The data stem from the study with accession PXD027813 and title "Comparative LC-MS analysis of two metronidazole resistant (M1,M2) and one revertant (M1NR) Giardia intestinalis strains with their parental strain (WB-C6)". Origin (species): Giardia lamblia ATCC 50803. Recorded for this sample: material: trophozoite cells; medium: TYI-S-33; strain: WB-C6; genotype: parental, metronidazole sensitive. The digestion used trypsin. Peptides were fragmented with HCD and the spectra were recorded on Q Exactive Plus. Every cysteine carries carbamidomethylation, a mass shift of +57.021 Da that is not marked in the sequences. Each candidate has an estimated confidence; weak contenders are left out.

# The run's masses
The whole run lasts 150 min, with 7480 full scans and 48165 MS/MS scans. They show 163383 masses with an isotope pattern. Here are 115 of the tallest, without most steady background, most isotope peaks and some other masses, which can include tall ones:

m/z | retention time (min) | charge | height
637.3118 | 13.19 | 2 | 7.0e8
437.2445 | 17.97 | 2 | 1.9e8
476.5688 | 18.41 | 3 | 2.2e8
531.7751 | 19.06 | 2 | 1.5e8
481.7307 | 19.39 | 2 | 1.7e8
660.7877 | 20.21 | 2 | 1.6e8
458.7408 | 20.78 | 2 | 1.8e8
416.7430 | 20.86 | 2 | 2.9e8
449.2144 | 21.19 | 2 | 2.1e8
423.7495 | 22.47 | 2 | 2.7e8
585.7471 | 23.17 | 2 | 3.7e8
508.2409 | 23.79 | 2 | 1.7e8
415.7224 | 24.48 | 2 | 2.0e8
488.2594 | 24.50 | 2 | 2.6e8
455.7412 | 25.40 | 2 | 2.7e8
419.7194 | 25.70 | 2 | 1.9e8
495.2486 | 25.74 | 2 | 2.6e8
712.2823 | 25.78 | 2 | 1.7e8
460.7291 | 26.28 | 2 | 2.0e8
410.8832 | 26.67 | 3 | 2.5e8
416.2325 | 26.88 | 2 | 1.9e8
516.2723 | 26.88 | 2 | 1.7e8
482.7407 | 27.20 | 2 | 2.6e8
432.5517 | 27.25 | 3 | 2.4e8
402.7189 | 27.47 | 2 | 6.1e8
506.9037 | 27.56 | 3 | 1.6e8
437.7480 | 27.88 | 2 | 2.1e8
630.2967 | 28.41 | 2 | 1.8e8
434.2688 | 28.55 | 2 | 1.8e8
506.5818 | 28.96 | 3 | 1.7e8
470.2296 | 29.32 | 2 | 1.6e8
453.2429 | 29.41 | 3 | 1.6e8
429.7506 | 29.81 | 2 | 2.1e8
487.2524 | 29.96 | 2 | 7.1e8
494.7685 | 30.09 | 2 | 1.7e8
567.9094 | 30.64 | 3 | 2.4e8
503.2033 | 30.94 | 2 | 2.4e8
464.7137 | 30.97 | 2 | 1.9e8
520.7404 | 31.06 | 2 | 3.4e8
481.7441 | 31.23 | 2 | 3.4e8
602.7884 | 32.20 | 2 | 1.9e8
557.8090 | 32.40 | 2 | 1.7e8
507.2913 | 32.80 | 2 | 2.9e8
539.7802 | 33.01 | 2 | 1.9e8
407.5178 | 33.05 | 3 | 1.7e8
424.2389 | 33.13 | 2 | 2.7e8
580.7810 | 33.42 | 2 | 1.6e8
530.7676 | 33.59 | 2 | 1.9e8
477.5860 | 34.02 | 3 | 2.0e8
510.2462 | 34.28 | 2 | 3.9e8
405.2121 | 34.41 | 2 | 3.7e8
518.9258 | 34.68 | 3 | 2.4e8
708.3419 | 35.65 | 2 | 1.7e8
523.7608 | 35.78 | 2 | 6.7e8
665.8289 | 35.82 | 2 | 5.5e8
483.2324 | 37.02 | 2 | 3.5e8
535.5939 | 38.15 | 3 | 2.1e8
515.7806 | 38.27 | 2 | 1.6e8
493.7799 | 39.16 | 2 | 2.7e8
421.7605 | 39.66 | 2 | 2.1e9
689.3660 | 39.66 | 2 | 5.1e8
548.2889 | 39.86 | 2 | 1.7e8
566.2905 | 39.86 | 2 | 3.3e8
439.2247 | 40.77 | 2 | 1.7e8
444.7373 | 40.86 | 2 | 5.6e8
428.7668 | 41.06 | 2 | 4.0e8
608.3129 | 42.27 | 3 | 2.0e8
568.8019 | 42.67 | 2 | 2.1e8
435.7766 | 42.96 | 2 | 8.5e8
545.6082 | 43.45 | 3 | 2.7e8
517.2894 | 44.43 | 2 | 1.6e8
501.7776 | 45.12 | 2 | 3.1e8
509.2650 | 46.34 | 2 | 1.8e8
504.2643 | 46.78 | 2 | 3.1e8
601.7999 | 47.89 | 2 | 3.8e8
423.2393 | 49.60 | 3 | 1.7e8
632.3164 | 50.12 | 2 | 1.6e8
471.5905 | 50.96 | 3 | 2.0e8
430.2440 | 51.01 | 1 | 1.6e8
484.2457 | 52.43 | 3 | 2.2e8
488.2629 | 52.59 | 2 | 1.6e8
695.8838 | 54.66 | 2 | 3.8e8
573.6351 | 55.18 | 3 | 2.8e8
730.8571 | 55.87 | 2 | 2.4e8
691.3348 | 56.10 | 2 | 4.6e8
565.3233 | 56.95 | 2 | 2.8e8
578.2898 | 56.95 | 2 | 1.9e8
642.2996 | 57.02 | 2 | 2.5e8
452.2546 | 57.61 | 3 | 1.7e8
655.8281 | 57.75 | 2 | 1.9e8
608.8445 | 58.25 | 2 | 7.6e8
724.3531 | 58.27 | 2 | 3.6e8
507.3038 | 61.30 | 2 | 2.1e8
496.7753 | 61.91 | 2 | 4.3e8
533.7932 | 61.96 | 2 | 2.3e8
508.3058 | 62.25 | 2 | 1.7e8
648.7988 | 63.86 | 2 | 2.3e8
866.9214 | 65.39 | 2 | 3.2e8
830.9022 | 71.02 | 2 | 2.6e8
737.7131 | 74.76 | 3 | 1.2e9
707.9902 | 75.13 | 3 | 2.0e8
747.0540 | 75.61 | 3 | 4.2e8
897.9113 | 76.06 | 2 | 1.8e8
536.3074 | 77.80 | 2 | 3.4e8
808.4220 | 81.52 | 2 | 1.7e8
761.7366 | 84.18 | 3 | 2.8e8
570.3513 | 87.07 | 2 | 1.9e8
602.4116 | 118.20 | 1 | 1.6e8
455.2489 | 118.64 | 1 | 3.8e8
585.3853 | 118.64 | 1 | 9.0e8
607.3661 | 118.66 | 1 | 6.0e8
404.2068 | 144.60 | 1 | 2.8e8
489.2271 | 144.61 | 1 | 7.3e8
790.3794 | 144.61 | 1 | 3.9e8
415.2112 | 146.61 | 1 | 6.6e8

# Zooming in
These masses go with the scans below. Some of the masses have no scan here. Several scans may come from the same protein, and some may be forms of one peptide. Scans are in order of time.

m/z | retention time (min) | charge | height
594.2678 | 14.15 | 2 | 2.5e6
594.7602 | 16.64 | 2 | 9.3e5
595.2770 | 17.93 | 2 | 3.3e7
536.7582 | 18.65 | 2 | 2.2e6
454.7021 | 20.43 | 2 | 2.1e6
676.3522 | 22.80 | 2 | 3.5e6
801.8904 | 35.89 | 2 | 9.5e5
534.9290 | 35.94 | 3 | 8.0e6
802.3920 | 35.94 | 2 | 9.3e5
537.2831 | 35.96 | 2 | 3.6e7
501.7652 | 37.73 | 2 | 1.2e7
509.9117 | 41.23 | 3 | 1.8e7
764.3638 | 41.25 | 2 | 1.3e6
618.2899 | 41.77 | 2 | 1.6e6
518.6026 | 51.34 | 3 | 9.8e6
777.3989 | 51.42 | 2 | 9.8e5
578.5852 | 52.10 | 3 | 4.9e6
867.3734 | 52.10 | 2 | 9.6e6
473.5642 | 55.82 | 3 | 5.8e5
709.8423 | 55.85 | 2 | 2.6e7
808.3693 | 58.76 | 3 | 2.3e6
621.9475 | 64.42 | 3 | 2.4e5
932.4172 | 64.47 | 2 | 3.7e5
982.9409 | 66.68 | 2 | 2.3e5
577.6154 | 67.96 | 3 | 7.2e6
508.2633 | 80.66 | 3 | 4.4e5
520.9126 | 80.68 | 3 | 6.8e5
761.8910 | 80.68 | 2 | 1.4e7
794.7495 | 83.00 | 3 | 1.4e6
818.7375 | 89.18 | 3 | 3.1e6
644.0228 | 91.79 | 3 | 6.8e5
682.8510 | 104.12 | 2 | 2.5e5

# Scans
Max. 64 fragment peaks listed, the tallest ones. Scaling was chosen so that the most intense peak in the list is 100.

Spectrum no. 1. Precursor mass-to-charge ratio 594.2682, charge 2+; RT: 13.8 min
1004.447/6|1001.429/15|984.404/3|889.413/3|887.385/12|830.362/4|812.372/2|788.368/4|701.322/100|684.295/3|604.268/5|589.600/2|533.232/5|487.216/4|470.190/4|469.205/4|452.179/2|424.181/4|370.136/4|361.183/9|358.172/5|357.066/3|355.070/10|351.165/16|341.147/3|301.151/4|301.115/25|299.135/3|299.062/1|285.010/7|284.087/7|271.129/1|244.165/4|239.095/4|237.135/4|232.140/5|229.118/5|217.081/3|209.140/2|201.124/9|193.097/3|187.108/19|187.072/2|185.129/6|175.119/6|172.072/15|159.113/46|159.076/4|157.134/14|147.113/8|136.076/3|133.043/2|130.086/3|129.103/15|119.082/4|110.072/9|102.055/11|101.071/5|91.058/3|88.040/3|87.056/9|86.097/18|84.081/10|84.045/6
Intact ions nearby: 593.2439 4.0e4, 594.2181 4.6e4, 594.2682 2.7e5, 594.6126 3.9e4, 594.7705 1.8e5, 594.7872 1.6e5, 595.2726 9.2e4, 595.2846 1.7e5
Match: SVNGEPAGDEGR [99%]
Ions assigned: {"imm. E-H2O": 84.045, "imm. N": 87.056, "imm. D": 88.040, "imm. E": 102.055, "internal GE-CO": 159.076, "a2": 159.113, "internal NG": 172.072, "y1": 175.119, "internal GE": 187.072, "b2": 187.108, "y2": 232.140, "internal NGE": 301.115, "b3": 301.151, "b4-NH3": 341.147, "y7^2+": 351.165, "b4": 358.172, "y3": 361.183, "b5-H2O": 469.205, "b5-NH3": 470.190, "b5": 487.216, "y5": 533.232, "y6": 604.268, "y7-NH3": 684.295, "y7": 701.322, "y8": 830.362, "y9": 887.385, "y10-NH3": 984.404, "y10": 1001.429}

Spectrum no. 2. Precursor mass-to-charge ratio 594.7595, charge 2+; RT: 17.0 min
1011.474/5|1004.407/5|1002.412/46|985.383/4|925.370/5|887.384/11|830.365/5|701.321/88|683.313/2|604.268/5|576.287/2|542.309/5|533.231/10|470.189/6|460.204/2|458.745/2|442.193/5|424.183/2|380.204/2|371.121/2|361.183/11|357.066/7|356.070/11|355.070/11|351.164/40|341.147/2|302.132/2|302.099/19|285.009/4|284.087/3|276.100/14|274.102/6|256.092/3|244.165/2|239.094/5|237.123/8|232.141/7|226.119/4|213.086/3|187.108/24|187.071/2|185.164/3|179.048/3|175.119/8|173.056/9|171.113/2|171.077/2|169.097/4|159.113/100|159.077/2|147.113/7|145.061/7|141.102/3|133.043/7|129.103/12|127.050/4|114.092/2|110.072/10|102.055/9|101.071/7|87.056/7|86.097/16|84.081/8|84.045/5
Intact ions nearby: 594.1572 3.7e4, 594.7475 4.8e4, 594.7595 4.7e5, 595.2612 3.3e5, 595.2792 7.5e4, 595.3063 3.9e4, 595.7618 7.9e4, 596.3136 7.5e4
Against scan 1, the neutral mass is about 0.98 Da heavier. Shared peaks include that scan's y2, y3, y5, y6, y7, y7^2+, y8 and y9. Shifted by that mass: scan 1's b3 to 302.132, y10 to 1002.412.
Match: SVN[Deamidated]GEPAGDEGR [99%]
Ions assigned: {"imm. E-H2O": 84.045, "imm. E": 102.055, "internal N[Deamidated]G-CO": 145.061, "internal GE-CO": 159.077, "a2": 159.113, "b2-H2O": 169.097, "internal N[Deamidated]G": 173.056, "y1": 175.119, "internal GE": 187.071, "b2": 187.108, "internal PAG": 226.119, "y2": 232.141, "internal N[Deamidated]GE-H2O": 284.087, "internal N[Deamidated]GE": 302.099, "b3": 302.132, "b4-H2O": 341.147, "y7^2+": 351.164, "y3": 361.183, "b5-H2O": 470.189, "y5": 533.231, "y6": 604.268, "y7-H2O": 683.313, "y7": 701.321, "y8": 830.365, "y9": 887.384, "y10-NH3": 985.383, "y10": 1002.412}

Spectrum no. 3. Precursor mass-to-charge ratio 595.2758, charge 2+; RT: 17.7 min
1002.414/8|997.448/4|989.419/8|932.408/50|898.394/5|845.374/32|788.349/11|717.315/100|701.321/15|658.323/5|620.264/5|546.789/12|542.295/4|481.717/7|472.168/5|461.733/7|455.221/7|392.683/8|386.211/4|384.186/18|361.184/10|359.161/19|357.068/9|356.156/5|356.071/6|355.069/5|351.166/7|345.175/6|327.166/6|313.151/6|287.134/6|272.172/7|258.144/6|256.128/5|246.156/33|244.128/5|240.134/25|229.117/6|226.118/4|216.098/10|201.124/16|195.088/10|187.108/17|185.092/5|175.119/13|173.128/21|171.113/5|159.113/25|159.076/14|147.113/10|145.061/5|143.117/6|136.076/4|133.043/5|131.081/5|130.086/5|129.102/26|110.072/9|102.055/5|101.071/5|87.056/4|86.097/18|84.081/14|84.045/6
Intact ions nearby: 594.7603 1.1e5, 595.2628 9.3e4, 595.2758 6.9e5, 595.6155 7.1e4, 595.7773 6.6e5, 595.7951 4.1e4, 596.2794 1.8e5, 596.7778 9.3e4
Match: ASVSGAPSGDDAR [99%]
Ions assigned: {"a2": 131.081, "internal SG": 145.061, "b2": 159.076, "internal SV-CO": 159.113, "y1": 175.119, "internal PS": 185.092, "internal SV": 187.108, "internal SGA": 216.098, "internal GAP": 226.118, "b3-H2O": 240.134, "internal VSG": 244.128, "y2": 246.156, "internal APS": 256.128, "b3": 258.144, "internal SGAP": 313.151, "b4-H2O": 327.166, "b4": 345.175, "y7^2+": 359.161, "y3": 361.184, "b5-H2O": 384.186, "b6-H2O": 455.221, "internal PSGDD": 472.168, "y6": 620.264, "y7": 717.315, "y8": 788.349, "y9": 845.374, "y10": 932.408}

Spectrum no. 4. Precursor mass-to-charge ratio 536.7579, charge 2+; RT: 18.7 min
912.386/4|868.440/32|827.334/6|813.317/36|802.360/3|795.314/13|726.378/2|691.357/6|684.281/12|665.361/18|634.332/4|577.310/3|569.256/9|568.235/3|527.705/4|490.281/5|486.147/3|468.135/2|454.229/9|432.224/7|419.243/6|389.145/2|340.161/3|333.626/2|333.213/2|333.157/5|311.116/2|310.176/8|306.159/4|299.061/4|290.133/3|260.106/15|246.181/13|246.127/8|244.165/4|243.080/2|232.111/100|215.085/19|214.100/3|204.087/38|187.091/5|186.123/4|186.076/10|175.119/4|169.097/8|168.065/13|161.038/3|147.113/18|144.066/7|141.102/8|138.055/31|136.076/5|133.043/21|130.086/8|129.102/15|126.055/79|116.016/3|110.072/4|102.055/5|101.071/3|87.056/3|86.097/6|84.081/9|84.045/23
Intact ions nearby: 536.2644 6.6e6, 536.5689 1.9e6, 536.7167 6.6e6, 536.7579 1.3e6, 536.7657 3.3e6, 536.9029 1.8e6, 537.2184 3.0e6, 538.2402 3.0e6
Match: CVSHLDDVK [99%]
Ions assigned: {"imm. K-NH3": 84.081, "imm. L/I": 86.097, "imm. H": 110.072, "y1-H2O": 129.102, "y1-NH3": 130.086, "a1": 133.043, "y1": 147.113, "a2": 232.111, "y2": 246.181, "b2": 260.106, "y6": 726.378, "b7": 827.334}

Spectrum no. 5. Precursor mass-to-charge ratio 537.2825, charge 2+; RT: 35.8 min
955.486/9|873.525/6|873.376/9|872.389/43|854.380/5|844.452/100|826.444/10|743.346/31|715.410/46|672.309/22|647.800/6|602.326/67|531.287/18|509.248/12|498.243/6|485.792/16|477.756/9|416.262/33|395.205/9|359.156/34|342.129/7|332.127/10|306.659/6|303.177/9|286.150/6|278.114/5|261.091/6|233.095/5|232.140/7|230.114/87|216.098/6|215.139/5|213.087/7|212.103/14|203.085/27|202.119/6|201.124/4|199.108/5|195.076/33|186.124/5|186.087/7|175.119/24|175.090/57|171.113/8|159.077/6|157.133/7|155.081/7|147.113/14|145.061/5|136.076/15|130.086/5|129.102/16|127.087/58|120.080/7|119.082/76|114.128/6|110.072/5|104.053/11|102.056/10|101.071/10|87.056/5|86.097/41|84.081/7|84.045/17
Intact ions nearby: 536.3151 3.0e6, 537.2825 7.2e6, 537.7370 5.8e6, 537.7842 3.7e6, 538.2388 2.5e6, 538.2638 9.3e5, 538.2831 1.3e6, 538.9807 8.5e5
Match: TQEIADLQR [99%]
Ions assigned: {"imm. E-H2O": 84.045, "imm. L/I": 86.097, "imm. Q": 101.071, "imm. E": 102.056, "y1": 175.119, "a2": 202.119, "b2-H2O": 212.103, "b2-NH3": 213.087, "b2": 230.114, "y2-NH3": 286.150, "y2": 303.177, "b3-NH3": 342.129, "b3": 359.156, "y3": 416.262, "y8-H2O^2+": 477.756, "y4": 531.287, "y5": 602.326, "y6": 715.410, "y7-H2O": 826.444, "y7": 844.452, "y8-NH3": 955.486}
Apparently also in the isolation window: AMEAYNYGR (2+, m/z 537.74): b2 203.085, y2 232.140, b3 332.127, y3 395.205, y4 509.248, y5 672.309, y6 743.346, y7 872.389

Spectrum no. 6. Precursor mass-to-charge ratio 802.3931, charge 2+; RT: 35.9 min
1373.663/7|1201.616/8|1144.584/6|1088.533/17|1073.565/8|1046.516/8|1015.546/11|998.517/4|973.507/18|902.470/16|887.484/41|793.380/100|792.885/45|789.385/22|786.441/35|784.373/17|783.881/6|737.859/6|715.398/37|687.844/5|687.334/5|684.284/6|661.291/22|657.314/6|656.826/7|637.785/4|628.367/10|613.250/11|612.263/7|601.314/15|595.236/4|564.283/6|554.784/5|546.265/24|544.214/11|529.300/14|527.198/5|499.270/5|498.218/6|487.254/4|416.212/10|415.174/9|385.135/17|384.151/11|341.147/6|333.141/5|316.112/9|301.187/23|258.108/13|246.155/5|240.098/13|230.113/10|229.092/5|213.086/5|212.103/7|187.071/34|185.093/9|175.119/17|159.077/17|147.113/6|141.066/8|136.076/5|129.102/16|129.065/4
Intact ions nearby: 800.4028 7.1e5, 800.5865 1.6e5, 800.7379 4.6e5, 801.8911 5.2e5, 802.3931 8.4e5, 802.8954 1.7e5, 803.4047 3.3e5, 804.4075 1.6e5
Match: QTGDLDALKDQNER picked at isotope +1 [99%]
Ions assigned: {"internal TG-H2O": 141.066, "internal TG": 159.077, "y1": 175.119, "internal DA": 187.071, "b2-H2O": 212.103, "b2-NH3": 213.086, "b2": 230.113, "b4-H2O": 384.151, "b4-NH3": 385.135, "y8^2+": 487.254, "b5-NH3": 498.218, "y4": 546.265, "y10^2+": 601.314, "b6-H2O": 612.263, "b6-NH3": 613.250, "y5": 661.291, "b7-NH3": 684.284, "y12^2+": 687.334, "y13^2+": 737.859, "y6": 789.385, "p-H2O^2+": 792.885, "p-NH3^2+": 793.380, "y7": 902.470, "y8": 973.507, "y9": 1088.533, "y10": 1201.616, "y12": 1373.663}

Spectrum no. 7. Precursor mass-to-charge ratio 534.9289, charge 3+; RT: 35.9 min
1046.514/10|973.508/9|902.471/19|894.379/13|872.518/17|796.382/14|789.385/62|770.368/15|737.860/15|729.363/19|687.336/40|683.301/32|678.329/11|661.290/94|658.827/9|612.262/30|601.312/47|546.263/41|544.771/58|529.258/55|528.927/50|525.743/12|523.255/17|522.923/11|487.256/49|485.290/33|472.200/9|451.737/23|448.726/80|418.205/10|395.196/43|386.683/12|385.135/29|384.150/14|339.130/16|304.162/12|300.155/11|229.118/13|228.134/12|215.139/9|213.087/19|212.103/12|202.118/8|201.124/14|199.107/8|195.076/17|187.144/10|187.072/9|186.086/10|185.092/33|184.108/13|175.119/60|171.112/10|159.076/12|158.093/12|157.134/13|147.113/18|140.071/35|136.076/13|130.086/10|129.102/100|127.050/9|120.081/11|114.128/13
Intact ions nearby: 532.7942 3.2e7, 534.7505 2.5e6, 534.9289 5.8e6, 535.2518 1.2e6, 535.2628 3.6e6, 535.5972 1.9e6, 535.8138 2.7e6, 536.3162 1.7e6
Match: QTGDLDALKDQNER [99%]
Ions assigned: {"y1-NH3": 158.093, "internal TG": 159.076, "y1": 175.119, "internal DA": 187.072, "internal DL-CO": 201.124, "a2": 202.118, "b2-H2O": 212.103, "b2-NH3": 213.087, "internal DL": 229.118, "internal LDA": 300.155, "y2": 304.162, "b4-H2O": 384.150, "b4-NH3": 385.135, "y6-NH3^2+": 386.683, "y6^2+": 395.196, "y3": 418.205, "y7^2+": 451.737, "y8^2+": 487.256, "p-H2O^3+": 528.927, "b10^2+": 529.258, "y9^2+": 544.771, "y4": 546.263, "y10^2+": 601.312, "b6-H2O": 612.262, "y11^2+": 658.827, "y5": 661.290, "y12-H2O^2+": 678.329, "b7-H2O": 683.301, "y12^2+": 687.336, "y13^2+": 737.860, "y6": 789.385, "b8-H2O": 796.382, "y7": 902.471, "y8": 973.508}

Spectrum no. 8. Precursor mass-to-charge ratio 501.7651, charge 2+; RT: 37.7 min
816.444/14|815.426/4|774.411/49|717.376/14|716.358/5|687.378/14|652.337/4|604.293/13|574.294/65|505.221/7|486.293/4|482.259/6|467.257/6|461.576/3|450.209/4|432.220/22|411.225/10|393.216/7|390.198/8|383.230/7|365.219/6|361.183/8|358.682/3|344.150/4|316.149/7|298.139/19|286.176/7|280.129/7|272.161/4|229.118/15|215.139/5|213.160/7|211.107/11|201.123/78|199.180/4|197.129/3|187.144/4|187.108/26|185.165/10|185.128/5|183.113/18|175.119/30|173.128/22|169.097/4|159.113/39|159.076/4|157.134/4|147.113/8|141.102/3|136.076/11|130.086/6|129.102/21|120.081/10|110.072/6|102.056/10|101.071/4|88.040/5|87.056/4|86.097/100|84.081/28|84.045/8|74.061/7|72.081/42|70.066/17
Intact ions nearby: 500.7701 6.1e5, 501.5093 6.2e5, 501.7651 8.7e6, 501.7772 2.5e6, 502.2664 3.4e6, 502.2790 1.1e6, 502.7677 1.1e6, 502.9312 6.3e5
Match: EVSLAAAADR [99%]
Ions assigned: {"imm. V": 72.081, "imm. E-H2O": 84.045, "imm. L/I": 86.097, "imm. D": 88.040, "a1": 102.056, "internal LA-CO": 157.134, "internal VS-CO": 159.113, "internal VS-H2O": 169.097, "y1": 175.119, "internal LA": 185.128, "internal VS": 187.108, "a2": 201.123, "b2-H2O": 211.107, "b2": 229.118, "internal SLA": 272.161, "b3-H2O": 298.139, "b3": 316.149, "y3": 361.183, "b4-H2O": 411.225, "y4": 432.220, "b5-H2O": 482.259, "y6": 574.294, "y7": 687.378, "y8": 774.411}

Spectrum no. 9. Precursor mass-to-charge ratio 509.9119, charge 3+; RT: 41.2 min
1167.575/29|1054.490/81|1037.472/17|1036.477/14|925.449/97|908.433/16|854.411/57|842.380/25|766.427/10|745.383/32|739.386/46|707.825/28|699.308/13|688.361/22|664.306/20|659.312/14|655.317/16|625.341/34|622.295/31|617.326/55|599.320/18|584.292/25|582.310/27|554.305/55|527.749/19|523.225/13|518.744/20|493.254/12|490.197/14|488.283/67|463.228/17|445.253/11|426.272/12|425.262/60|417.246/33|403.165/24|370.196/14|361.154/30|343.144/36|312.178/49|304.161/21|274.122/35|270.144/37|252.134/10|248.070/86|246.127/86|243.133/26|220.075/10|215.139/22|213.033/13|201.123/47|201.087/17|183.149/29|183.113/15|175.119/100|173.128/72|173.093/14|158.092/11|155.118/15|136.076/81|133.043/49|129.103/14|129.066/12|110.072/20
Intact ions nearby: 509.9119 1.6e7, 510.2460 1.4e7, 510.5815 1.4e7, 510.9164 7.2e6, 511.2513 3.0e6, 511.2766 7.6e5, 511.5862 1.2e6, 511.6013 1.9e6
Match: ISCLEADNAELHR [99%]
Ions assigned: {"imm. H": 110.072, "imm. C(cam)": 133.043, "y1-NH3": 158.092, "internal EA-CO": 173.093, "a2": 173.128, "y1": 175.119, "b2-H2O": 183.113, "internal EA": 201.087, "b2": 201.123, "internal LE-CO": 215.139, "internal SC-CO": 220.075, "internal LE": 243.133, "internal CL-CO": 246.127, "internal SC": 248.070, "internal CL": 274.122, "y2": 312.178, "b3-H2O": 343.144, "b3": 361.154, "y6^2+": 370.196, "internal CLE": 403.165, "y3": 425.262, "y8^2+": 463.228, "internal SCLE": 490.197, "y9-H2O^2+": 518.744, "y9^2+": 527.749, "y4": 554.305, "y10^2+": 584.292, "y5": 625.341, "y11^2+": 664.306, "y12-NH3^2+": 699.308, "y12^2+": 707.825, "y6": 739.386, "y7": 854.411, "y8": 925.449, "y9-H2O": 1036.477, "y9-NH3": 1037.472, "y9": 1054.490, "y10": 1167.575}
Apparently also in the isolation window: VGGHAAEYGAEALER (3+, m/z 510.58): y2 304.161, y3 417.246, y4 488.283, b6 493.254, y5 617.326, b7 622.295, y6 688.361, y7 745.383, b9 842.380

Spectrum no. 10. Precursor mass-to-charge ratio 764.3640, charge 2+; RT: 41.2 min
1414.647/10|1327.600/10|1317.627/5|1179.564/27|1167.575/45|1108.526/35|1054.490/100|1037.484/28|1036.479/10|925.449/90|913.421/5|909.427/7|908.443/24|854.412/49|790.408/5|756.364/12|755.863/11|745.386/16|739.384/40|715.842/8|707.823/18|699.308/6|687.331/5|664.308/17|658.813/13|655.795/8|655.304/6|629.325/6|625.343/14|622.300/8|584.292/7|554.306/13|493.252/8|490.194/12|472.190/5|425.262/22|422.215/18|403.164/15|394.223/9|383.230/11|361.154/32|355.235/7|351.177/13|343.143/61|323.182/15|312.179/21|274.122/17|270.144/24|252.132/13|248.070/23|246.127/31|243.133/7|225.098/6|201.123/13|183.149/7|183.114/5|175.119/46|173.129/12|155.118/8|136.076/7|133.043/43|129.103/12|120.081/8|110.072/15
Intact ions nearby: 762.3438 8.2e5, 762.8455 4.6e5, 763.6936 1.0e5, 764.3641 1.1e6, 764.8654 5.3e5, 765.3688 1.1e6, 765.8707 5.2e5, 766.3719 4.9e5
The same neutral mass as scan 9, at another charge and at about the same time. Shared peaks include scan 9's y6, y7, y8, y9, y10, y10^2+, y11^2+ and y12^2+.
Match: ISCLEADNAELHR [99%]
Ions assigned: {"imm. H": 110.072, "imm. C(cam)": 133.043, "a2": 173.129, "y1": 175.119, "b2-H2O": 183.114, "b2": 201.123, "internal LE": 243.133, "internal CL-CO": 246.127, "internal SC": 248.070, "internal CL": 274.122, "y2": 312.179, "b3-H2O": 343.143, "b3": 361.154, "internal CLE": 403.164, "y3": 425.262, "internal SCLE": 490.194, "y4": 554.306, "y10^2+": 584.292, "y5": 625.343, "y11-H2O^2+": 655.304, "y11-NH3^2+": 655.795, "y11^2+": 664.308, "y12-NH3^2+": 699.308, "y12^2+": 707.823, "y6": 739.384, "y7": 854.412, "y8": 925.449, "y9-H2O": 1036.479, "y9": 1054.490, "y10": 1167.575, "y11": 1327.600, "y12": 1414.647}

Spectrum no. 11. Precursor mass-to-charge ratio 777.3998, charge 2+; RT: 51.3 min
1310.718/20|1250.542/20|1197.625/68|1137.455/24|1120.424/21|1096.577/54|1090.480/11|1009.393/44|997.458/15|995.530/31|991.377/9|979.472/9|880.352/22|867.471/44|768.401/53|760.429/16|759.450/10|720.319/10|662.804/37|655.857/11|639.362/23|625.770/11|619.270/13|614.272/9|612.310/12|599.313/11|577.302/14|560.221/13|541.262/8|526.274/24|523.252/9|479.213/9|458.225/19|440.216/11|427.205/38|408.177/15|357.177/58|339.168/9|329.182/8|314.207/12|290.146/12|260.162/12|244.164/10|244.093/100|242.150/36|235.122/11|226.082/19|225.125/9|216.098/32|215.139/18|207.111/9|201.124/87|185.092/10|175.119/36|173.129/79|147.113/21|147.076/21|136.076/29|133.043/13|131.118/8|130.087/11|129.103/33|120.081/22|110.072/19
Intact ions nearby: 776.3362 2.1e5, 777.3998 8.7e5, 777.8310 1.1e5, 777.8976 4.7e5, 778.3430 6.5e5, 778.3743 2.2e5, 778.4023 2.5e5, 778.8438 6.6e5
Match: NELTTQVELVHDR [99%]
Ions assigned: {"imm. H": 110.072, "y1": 175.119, "internal LT": 215.139, "a2": 216.098, "b2-H2O": 226.082, "b2": 244.093, "y2": 290.146, "a3": 329.182, "b3-H2O": 339.168, "b3": 357.177, "y3": 427.205, "b4-H2O": 440.216, "b4": 458.225, "y4": 526.274, "b5-H2O": 541.262, "y10^2+": 599.313, "y5": 639.362, "y11^2+": 655.857, "y6": 768.401, "y7": 867.471, "y8": 995.530, "y9": 1096.577, "y10": 1197.625, "y11": 1310.718}

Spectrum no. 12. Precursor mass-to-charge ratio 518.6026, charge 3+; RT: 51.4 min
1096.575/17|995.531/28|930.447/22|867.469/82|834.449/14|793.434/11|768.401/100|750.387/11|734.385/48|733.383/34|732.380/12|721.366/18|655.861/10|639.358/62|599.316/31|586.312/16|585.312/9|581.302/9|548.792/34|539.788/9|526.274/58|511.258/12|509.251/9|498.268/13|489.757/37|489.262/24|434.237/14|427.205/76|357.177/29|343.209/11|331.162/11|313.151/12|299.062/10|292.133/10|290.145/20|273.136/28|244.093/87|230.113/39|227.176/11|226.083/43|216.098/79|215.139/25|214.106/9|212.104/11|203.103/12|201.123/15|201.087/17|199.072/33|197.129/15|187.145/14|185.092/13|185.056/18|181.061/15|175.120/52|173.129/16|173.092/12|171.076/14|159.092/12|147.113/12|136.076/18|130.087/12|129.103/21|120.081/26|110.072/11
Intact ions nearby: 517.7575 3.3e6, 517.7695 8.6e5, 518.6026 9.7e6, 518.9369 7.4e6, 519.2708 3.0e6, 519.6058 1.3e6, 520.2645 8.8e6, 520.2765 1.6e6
Same neutral mass as scan 11, at another charge and at about the same time. Recurring here: scan 11's y4, y5, y6, y7, y8, y9, y10^2+ and y11^2+.
Match: NELTTQVELVHDR [99%]
Ions assigned: {"imm. H": 110.072, "y1": 175.120, "internal TT-H2O": 185.092, "internal LT-CO": 187.145, "internal LT-H2O": 197.129, "internal TT": 203.103, "internal TQ-H2O": 212.104, "y3^2+": 214.106, "internal LT": 215.139, "a2": 216.098, "b2-H2O": 226.083, "internal TQ": 230.113, "b2": 244.093, "y2": 290.145, "internal TTQ-H2O": 313.151, "internal TTQ": 331.162, "b3": 357.177, "y3": 427.205, "y7^2+": 434.237, "y8-H2O^2+": 489.262, "y8-NH3^2+": 489.757, "y8^2+": 498.268, "y4-NH3": 509.251, "y4": 526.274, "y9-H2O^2+": 539.788, "y9^2+": 548.792, "y10^2+": 599.316, "y5": 639.358, "y11^2+": 655.861, "y6-H2O": 750.387, "y6": 768.401, "y7": 867.469, "y8": 995.531, "y9": 1096.575}

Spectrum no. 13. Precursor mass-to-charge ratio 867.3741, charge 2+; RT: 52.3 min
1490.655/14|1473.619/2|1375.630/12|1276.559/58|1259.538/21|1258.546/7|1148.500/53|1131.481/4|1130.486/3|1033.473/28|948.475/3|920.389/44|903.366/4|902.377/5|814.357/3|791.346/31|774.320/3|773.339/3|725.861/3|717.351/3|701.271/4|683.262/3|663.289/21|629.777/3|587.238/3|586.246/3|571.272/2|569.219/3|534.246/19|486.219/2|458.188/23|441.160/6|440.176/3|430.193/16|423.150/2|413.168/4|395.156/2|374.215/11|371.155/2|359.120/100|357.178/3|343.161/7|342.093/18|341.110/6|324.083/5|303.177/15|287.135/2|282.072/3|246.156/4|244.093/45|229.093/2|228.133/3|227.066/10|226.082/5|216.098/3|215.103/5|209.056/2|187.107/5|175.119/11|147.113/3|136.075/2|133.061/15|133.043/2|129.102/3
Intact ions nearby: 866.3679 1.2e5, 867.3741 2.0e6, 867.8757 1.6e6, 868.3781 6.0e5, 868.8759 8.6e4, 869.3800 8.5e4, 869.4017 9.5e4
Match: DQDVQDLEQECAGAR [99%]
Ions assigned: {"imm. C(cam)": 133.043, "y1": 175.119, "internal DV-CO": 187.107, "internal DV": 215.103, "a2": 216.098, "b2-H2O": 226.082, "b2-NH3": 227.066, "internal VQ": 228.133, "b2": 244.093, "y2": 246.156, "y3": 303.177, "b3-H2O": 341.110, "b3-NH3": 342.093, "internal QDV": 343.161, "internal QDL": 357.178, "b3": 359.120, "y4": 374.215, "a4": 430.193, "b4-H2O": 440.176, "b4-NH3": 441.160, "b4": 458.188, "internal QDLE": 486.219, "y5": 534.246, "b5-NH3": 569.219, "b5": 586.246, "y11-H2O^2+": 629.777, "y6": 663.289, "b6-H2O": 683.262, "b6": 701.271, "y7-H2O": 773.339, "y7-NH3": 774.320, "y7": 791.346, "b7": 814.357, "y8-H2O": 902.377, "y8-NH3": 903.366, "y8": 920.389, "y9": 1033.473, "y10-H2O": 1130.486, "y10-NH3": 1131.481, "y10": 1148.500, "y11-H2O": 1258.546, "y11-NH3": 1259.538, "y11": 1276.559, "y12": 1375.630, "y13-NH3": 1473.619, "y13": 1490.655}

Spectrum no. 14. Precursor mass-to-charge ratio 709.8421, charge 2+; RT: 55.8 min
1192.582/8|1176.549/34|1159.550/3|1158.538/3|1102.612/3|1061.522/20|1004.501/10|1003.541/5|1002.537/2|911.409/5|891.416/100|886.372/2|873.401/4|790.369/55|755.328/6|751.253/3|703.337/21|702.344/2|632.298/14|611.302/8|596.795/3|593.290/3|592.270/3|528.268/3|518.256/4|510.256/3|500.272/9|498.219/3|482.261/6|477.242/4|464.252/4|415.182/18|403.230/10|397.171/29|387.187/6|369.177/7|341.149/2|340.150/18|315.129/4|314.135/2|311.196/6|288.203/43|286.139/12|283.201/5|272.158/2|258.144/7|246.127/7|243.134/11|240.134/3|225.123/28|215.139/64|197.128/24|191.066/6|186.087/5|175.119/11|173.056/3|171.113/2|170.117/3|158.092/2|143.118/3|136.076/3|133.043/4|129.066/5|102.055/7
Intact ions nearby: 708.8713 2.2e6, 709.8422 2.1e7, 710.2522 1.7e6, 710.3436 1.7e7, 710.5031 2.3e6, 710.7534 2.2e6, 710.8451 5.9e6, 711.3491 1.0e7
Match: EIDGLTSANDDLR [99%]
Ions assigned: {"a1": 102.055, "internal GL-CO": 143.118, "y1-NH3": 158.092, "internal GL": 171.113, "internal DG": 173.056, "y1": 175.119, "internal AN": 186.087, "a2": 215.139, "b2-H2O": 225.123, "b2": 243.134, "internal GLT": 272.158, "internal IDG": 286.139, "y2": 288.203, "b3-H2O": 340.150, "a4": 387.187, "b4-H2O": 397.171, "y3": 403.230, "b4": 415.182, "a5": 500.272, "b5-H2O": 510.256, "y4": 518.256, "b5": 528.268, "b6-H2O": 611.302, "y5": 632.298, "y6": 703.337, "y7": 790.369, "y8-H2O": 873.401, "y8": 891.416, "y9": 1004.501, "y10": 1061.522, "y11-H2O": 1158.538, "y11-H2O M+1": 1159.550, "y11": 1176.549}

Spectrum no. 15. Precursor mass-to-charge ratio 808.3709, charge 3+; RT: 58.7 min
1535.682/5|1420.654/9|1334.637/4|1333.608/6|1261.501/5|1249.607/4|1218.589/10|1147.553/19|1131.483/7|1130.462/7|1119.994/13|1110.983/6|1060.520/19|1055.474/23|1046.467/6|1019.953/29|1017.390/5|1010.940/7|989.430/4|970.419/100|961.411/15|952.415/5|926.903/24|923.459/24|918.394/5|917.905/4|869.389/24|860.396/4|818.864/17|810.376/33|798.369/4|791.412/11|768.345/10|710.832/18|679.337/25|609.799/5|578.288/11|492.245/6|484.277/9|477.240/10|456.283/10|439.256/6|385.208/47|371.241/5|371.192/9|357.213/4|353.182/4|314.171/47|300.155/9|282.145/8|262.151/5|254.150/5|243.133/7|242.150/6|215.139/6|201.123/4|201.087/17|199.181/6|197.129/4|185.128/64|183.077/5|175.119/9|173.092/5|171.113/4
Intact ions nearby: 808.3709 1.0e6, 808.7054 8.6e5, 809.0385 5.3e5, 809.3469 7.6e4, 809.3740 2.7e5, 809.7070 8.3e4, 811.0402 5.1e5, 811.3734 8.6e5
Match: ALEAVSDTTDSDASHLMTTSQSR [99%]
Ions assigned: {"internal AV": 171.113, "internal EA-CO": 173.092, "y1": 175.119, "internal EA-H2O": 183.077, "b2": 185.128, "internal EA": 201.087, "internal LE-CO": 215.139, "internal LE": 243.133, "y2": 262.151, "internal EAV-H2O": 282.145, "internal EAV": 300.155, "b3": 314.171, "a4": 357.213, "b4": 385.208, "a5": 456.283, "y4": 477.240, "b5": 484.277, "y5": 578.288, "y11^2+": 609.799, "y6": 679.337, "y13^2+": 710.832, "y14^2+": 768.345, "b16-H2O^2+": 798.369, "y7": 810.376, "y15^2+": 818.864, "y16^2+": 869.389, "y17-H2O^2+": 917.905, "y17-NH3^2+": 918.394, "y8": 923.459, "y17^2+": 926.903, "y18-H2O^2+": 961.411, "y18^2+": 970.419, "y19-H2O^2+": 1010.940, "y19^2+": 1019.953, "y20-H2O^2+": 1046.467, "y20^2+": 1055.474, "y9": 1060.520, "y21-H2O^2+": 1110.983, "y21^2+": 1119.994, "y10": 1147.553, "y11": 1218.589, "y12": 1333.608, "y13": 1420.654, "y14": 1535.682}

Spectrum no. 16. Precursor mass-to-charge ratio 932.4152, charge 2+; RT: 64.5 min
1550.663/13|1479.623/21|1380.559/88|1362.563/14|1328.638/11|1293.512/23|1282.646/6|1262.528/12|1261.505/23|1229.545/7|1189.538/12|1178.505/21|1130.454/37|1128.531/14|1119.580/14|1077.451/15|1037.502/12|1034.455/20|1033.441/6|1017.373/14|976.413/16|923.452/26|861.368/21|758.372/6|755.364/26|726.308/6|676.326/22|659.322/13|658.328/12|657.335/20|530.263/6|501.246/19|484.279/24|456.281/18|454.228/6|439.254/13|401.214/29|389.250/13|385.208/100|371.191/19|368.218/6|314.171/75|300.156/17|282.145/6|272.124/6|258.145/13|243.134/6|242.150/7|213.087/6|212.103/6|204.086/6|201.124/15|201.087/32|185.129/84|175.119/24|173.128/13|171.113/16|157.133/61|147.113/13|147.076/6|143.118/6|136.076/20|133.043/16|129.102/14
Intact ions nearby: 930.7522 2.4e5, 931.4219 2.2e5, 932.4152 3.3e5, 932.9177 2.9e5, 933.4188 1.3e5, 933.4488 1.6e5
Against scan 15, the neutral mass is about 559.28 Da lighter. The peaks in common include scan 15's b2, b3, b4 and b5. Shifted by that mass: that scan's y9 to 501.246 (y4 here), y11 to 659.322 (y6 here), y13 to 861.368 (y8 here), y14 to 976.413 (y9 here).
Match: ALEAVSDTTDSDASHLMT [99%]
Ions assigned: {"internal AV-CO": 143.118, "a2": 157.133, "internal AV": 171.113, "b2": 185.129, "internal EA": 201.087, "internal LE": 243.134, "internal AVS": 258.145, "internal EAV-H2O": 282.145, "internal EAV": 300.156, "b3": 314.171, "b4": 385.208, "a5": 456.281, "b5": 484.279, "y4": 501.246, "y6": 659.322, "y8": 861.368, "y9": 976.413, "y10": 1077.451, "y11": 1178.505, "y12": 1293.512, "y13-H2O": 1362.563, "y13": 1380.559, "y14": 1479.623, "y15": 1550.663}

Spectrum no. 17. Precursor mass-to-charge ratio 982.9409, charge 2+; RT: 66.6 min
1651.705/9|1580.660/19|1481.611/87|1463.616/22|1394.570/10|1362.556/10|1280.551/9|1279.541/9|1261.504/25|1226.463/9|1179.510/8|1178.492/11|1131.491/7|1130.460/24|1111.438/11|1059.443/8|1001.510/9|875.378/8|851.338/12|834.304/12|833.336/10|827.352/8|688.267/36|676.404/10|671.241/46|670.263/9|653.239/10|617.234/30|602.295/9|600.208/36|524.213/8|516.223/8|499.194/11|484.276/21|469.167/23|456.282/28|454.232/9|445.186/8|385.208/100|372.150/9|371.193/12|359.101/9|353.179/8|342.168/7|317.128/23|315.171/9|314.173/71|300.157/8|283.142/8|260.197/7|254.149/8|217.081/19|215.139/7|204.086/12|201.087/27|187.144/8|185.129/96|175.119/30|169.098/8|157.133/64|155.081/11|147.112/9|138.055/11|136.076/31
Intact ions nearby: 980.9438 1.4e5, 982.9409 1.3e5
Relative to scan 16, the neutral mass is about 101.05 Da heavier. The peaks in common include scan 16's b2, b3, b4 and b5. Moved by the same mass: that scan's y4 to 602.295 (y5 here), y10 to 1178.492 (y11 here), y11 to 1279.541 (y12 here), y12 to 1394.570 (y13 here), y13 to 1481.611 (y14 here).
Match: ALEAVSDTTDSDASHLMTT [99%]
Ions assigned: {"a2": 157.133, "b2": 185.129, "internal EA": 201.087, "internal DT": 217.081, "internal EAV": 300.157, "b3": 314.173, "b4": 385.208, "a5": 456.282, "b5": 484.276, "y5": 602.295, "y8": 875.378, "y10-H2O": 1059.443, "y11": 1178.492, "y12": 1279.541, "y12 M+1": 1280.551, "y13": 1394.570, "y14-H2O": 1463.616, "y14": 1481.611, "y15": 1580.660, "y16": 1651.705}

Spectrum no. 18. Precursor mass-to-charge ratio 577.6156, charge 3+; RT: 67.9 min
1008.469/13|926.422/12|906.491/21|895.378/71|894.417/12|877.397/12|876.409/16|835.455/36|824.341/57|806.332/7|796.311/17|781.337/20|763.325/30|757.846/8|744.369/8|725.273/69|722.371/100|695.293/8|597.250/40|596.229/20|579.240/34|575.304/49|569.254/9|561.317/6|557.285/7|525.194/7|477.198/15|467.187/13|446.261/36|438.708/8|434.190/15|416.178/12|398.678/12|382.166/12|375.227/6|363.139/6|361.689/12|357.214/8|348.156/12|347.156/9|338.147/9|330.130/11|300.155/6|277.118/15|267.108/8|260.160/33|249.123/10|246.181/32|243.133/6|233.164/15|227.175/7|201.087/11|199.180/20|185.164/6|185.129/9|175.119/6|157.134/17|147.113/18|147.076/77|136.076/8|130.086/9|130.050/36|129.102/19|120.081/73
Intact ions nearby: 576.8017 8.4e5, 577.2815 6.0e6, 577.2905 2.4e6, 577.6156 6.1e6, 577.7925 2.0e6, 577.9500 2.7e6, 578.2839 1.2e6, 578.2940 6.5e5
Match: AEHEEEVALFEAEVK picked at isotope +1 [99%]
Ions assigned: {"imm. F": 120.081, "y1-H2O": 129.102, "y1-NH3": 130.086, "y1": 147.113, "internal AL-CO": 157.134, "internal AL": 185.129, "b2": 201.087, "y2": 246.181, "internal FE-CO": 249.123, "internal EH": 267.108, "internal FE": 277.118, "internal EVA": 300.155, "internal EAE": 330.130, "b3": 338.147, "internal FEA": 348.156, "y3-H2O": 357.214, "y6^2+": 361.689, "b6^2+": 363.139, "y3": 375.227, "y4": 446.261, "b4": 467.187, "internal FEAE": 477.198, "internal EHEE": 525.194, "y5": 575.304, "b5": 596.229, "y6": 722.371, "b6": 725.273, "b7-H2O": 806.332, "b7": 824.341, "y7": 835.455, "b8": 895.378, "y8": 906.491, "b9": 1008.469}

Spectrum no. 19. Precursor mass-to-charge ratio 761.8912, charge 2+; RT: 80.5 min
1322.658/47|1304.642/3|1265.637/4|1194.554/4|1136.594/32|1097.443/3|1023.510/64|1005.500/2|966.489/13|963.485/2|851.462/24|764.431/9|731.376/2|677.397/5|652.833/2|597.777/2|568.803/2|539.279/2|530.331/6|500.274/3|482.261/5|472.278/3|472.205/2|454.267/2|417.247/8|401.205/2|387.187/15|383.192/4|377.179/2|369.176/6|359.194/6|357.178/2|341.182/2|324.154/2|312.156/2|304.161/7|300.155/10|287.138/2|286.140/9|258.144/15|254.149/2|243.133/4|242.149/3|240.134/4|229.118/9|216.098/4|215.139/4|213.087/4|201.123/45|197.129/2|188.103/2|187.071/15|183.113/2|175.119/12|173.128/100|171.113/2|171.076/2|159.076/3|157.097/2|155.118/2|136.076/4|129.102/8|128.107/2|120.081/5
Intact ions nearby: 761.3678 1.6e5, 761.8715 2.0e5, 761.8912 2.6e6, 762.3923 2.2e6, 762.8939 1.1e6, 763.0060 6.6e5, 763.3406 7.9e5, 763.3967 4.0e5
Match: TVGELGDSSFLLER [99%]
Ions assigned: {"imm. F": 120.081, "internal VG-CO": 129.102, "internal VG": 157.097, "internal GE-CO": 159.076, "internal LG": 171.113, "a2": 173.128, "y1": 175.119, "b2-H2O": 183.113, "internal GE": 187.071, "b2": 201.123, "internal EL-CO": 215.139, "b3-H2O": 240.134, "internal EL": 243.133, "b3": 258.144, "internal VGE": 286.140, "y2-NH3": 287.138, "internal GEL": 300.155, "y2": 304.161, "internal GELG": 357.178, "a4": 359.194, "b4-H2O": 369.176, "b4": 387.187, "y3": 417.247, "a5": 472.278, "b5-H2O": 482.261, "b5": 500.274, "y4": 530.331, "b6-H2O": 539.279, "y10^2+": 568.803, "y12-H2O^2+": 652.833, "y5": 677.397, "y6": 764.431, "y7": 851.462, "y8": 966.489, "y9-H2O": 1005.500, "y9": 1023.510, "y10": 1136.594, "y11": 1265.637, "y12-H2O": 1304.642, "y12": 1322.658}

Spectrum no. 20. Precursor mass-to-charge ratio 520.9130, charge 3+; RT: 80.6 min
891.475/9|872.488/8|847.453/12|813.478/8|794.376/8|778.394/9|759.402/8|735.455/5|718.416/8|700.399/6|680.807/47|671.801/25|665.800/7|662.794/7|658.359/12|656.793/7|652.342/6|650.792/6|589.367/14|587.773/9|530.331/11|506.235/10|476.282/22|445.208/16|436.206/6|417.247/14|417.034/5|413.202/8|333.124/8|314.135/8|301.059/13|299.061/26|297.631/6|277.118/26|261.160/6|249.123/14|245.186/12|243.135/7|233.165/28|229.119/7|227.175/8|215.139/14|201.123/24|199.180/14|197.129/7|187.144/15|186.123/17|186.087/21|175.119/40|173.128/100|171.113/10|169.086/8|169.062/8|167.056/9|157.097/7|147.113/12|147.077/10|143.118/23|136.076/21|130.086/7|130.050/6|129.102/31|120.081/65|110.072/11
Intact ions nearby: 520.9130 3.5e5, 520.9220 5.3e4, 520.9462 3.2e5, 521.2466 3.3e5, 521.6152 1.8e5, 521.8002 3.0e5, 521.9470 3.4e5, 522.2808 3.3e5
Match: TVGELGDSSFLLER + a calcium ion in place of two protons (+37.947 Da) (site open) [40%]
Ions assigned: {"imm. F": 120.081, "a2": 173.128, "y1": 175.119, "b2": 201.123, "y3": 417.247, "y4": 530.331, "y10^2+": 587.773, "y12-H2O^2+": 671.801, "y12^2+": 680.807}

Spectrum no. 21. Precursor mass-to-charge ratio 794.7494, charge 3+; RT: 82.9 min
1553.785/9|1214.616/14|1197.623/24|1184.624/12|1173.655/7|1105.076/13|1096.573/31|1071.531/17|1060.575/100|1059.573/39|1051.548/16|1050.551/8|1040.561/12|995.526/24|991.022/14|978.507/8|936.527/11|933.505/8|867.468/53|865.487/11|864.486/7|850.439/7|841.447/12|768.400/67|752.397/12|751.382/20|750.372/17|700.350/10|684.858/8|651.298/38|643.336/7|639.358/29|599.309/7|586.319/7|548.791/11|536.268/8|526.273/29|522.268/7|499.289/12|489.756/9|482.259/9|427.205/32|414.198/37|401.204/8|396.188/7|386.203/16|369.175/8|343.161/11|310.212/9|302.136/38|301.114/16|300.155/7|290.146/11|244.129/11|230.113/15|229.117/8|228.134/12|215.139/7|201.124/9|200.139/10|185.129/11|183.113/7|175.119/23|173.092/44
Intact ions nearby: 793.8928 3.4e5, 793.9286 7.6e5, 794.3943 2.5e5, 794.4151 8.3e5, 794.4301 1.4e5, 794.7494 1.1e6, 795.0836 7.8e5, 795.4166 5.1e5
Match: TAEVDALKNELTTQVELVHDR picked at isotope +1 [99%]
Ions assigned: {"b2": 173.092, "y1": 175.119, "internal AL": 185.129, "internal QV-CO": 200.139, "internal EV-CO": 201.124, "internal LT": 215.139, "internal QV": 228.134, "internal EV": 229.117, "internal TQ": 230.113, "y2": 290.146, "internal AEV": 300.155, "b3": 302.136, "b4": 401.204, "y3": 427.205, "y8-NH3^2+": 489.756, "y4": 526.273, "b10^2+": 536.268, "y9^2+": 548.791, "y10^2+": 599.309, "y5": 639.358, "b12^2+": 643.336, "b13-H2O^2+": 684.858, "b7": 700.350, "y6": 768.400, "y14^2+": 841.447, "y7-NH3": 850.439, "y7": 867.468, "y16^2+": 933.505, "y8-NH3": 978.507, "y17^2+": 991.022, "y8": 995.526, "y18^2+": 1040.561, "b10": 1071.531, "y9": 1096.573, "y19^2+": 1105.076, "b11": 1184.624, "y10": 1197.623, "y13": 1553.785}

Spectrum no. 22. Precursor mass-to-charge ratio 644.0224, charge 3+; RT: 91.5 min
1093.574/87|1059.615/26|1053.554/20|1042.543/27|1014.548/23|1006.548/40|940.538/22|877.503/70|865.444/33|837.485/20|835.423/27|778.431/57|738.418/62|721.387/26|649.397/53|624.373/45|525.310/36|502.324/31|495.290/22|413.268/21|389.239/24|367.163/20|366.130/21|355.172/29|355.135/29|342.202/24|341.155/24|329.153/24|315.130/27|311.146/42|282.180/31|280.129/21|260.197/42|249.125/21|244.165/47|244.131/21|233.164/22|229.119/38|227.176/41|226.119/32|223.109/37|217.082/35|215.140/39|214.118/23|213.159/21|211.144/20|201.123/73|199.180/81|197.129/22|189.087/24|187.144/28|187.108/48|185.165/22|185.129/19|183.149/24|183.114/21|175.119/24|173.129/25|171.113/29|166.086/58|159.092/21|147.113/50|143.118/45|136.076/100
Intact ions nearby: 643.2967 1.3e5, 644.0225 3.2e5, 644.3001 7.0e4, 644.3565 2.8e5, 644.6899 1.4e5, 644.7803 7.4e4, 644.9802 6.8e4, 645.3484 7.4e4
Match: DKPLAVNVSEVEFLELK [99%]
Ions assigned: {"y1": 147.113, "b2-H2O": 226.119, "b2": 244.131, "y2": 260.197, "internal PLA": 282.180, "y3": 389.239, "internal PLAVN": 495.290, "y4": 502.324, "b5": 525.310, "b6": 624.373, "y5": 649.397, "b7-NH3": 721.387, "b7": 738.418, "y6": 778.431, "b8": 837.485, "y7": 877.503, "y8": 1006.548, "b10": 1053.554, "y9": 1093.574}

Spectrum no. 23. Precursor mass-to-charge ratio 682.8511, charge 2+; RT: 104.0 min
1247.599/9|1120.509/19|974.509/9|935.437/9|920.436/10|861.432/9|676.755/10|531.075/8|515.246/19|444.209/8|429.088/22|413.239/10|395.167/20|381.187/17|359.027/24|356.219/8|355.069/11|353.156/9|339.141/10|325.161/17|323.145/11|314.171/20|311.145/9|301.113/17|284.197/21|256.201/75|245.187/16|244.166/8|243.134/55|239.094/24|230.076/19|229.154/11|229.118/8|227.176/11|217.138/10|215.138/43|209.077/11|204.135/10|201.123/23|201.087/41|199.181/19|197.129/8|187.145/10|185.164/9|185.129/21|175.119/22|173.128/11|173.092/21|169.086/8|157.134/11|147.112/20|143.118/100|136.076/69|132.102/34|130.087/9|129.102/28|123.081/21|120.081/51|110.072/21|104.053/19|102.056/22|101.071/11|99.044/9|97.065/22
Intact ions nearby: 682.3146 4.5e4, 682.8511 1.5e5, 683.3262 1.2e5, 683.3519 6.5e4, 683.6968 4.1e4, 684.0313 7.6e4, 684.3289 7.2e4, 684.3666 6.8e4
Match: AELEYTLDNALL [75%]
Ions assigned: {"imm. E": 102.056, "y1": 132.102, "imm. Y": 136.076, "a2": 173.092, "b2": 201.087, "y2-H2O": 227.176, "y2": 245.187, "b3": 314.171, "y4-NH3": 413.239, "b8": 935.437, "b10": 1120.509}

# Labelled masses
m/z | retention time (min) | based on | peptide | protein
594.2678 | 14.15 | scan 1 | SVNGEPAGDEGR | Ankyrin repeat protein 3 (A0A644EY11)
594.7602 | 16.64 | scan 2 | SVN[Deamidated]GEPAGDEGR | Ankyrin repeat protein 3 (A0A644EY11)
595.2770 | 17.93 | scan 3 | ASVSGAPSGDDAR | Ankyrin repeat protein 3 (A0A644EY11)
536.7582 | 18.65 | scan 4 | CVSHLDDVK | Ankyrin repeat protein 3 (A0A644EY11)
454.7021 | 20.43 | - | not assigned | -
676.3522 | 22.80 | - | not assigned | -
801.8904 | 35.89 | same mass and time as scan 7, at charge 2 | QTGDLDALKDQNER | Ankyrin repeat protein 3 (A0A644EY11)
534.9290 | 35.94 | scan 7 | QTGDLDALKDQNER | Ankyrin repeat protein 3 (A0A644EY11)
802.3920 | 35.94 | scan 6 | QTGDLDALKDQNER picked at isotope +1 | Ankyrin repeat protein 3 (A0A644EY11)
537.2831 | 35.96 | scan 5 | TQEIADLQR | Ankyrin repeat protein 3 (A0A644EY11)
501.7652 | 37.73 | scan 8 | EVSLAAAADR | Ankyrin repeat protein 3 (A0A644EY11)
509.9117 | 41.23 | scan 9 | ISCLEADNAELHR | Ankyrin repeat protein 3 (A0A644EY11)
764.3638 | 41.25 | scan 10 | ISCLEADNAELHR | Ankyrin repeat protein 3 (A0A644EY11)
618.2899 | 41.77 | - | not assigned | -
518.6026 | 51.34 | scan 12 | NELTTQVELVHDR | Ankyrin repeat protein 3 (A0A644EY11)
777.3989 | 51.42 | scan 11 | NELTTQVELVHDR | Ankyrin repeat protein 3 (A0A644EY11)
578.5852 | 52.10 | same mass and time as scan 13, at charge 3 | DQDVQDLEQECAGAR | Ankyrin repeat protein 3 (A0A644EY11)
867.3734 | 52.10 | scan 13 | DQDVQDLEQECAGAR | Ankyrin repeat protein 3 (A0A644EY11)
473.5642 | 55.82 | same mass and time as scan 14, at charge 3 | EIDGLTSANDDLR | Ankyrin repeat protein 3 (A0A644EY11)
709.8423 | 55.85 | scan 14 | EIDGLTSANDDLR | Ankyrin repeat protein 3 (A0A644EY11)
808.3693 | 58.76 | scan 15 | ALEAVSDTTDSDASHLMTTSQSR | Ankyrin repeat protein 3 (A0A644EY11)
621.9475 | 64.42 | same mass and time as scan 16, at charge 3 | ALEAVSDTTDSDASHLMT | Ankyrin repeat protein 3 (A0A644EY11)
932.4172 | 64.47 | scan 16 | ALEAVSDTTDSDASHLMT | Ankyrin repeat protein 3 (A0A644EY11)
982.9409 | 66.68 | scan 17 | ALEAVSDTTDSDASHLMTT | Ankyrin repeat protein 3 (A0A644EY11)
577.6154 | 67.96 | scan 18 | AEHEEEVALFEAEVK picked at isotope +1 | Ankyrin repeat protein 3 (A0A644EY11)
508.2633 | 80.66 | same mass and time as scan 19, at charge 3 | TVGELGDSSFLLER | Ankyrin repeat protein 3 (A0A644EY11)
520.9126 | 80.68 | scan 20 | TVGELGDSSFLLER, carrying a calcium ion in place of two protons (+37.947 Da) at an undetermined site (only a guess) | Ankyrin repeat protein 3 (A0A644EY11), if the peptide is right
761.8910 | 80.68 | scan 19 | TVGELGDSSFLLER | Ankyrin repeat protein 3 (A0A644EY11)
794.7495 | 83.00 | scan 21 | TAEVDALKNELTTQVELVHDR picked at isotope +1 | Ankyrin repeat protein 3 (A0A644EY11)
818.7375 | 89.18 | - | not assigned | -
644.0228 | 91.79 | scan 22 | DKPLAVNVSEVEFLELK | Ankyrin repeat protein 3 (A0A644EY11)
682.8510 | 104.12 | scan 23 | AELEYTLDNALL (uncertain) | Ankyrin repeat protein 3 (A0A644EY11), if the peptide is right

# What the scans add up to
- Scans 1, 2, 3, 4, 5, 6, 7, 8, 9, 10, 11, 12, 13, 14, 15, 16, 17, 18, 19, 21 and 22: 17 peptides of Ankyrin repeat protein 3 (GL50803_0061564, A0A644EY11). These scans cover residues 570-581, 600-642, 654-678, 697-722, 741-763, 786-800, 805-844 and 873-886 of its 1832 residues. Scans 20 and 23 may belong here too.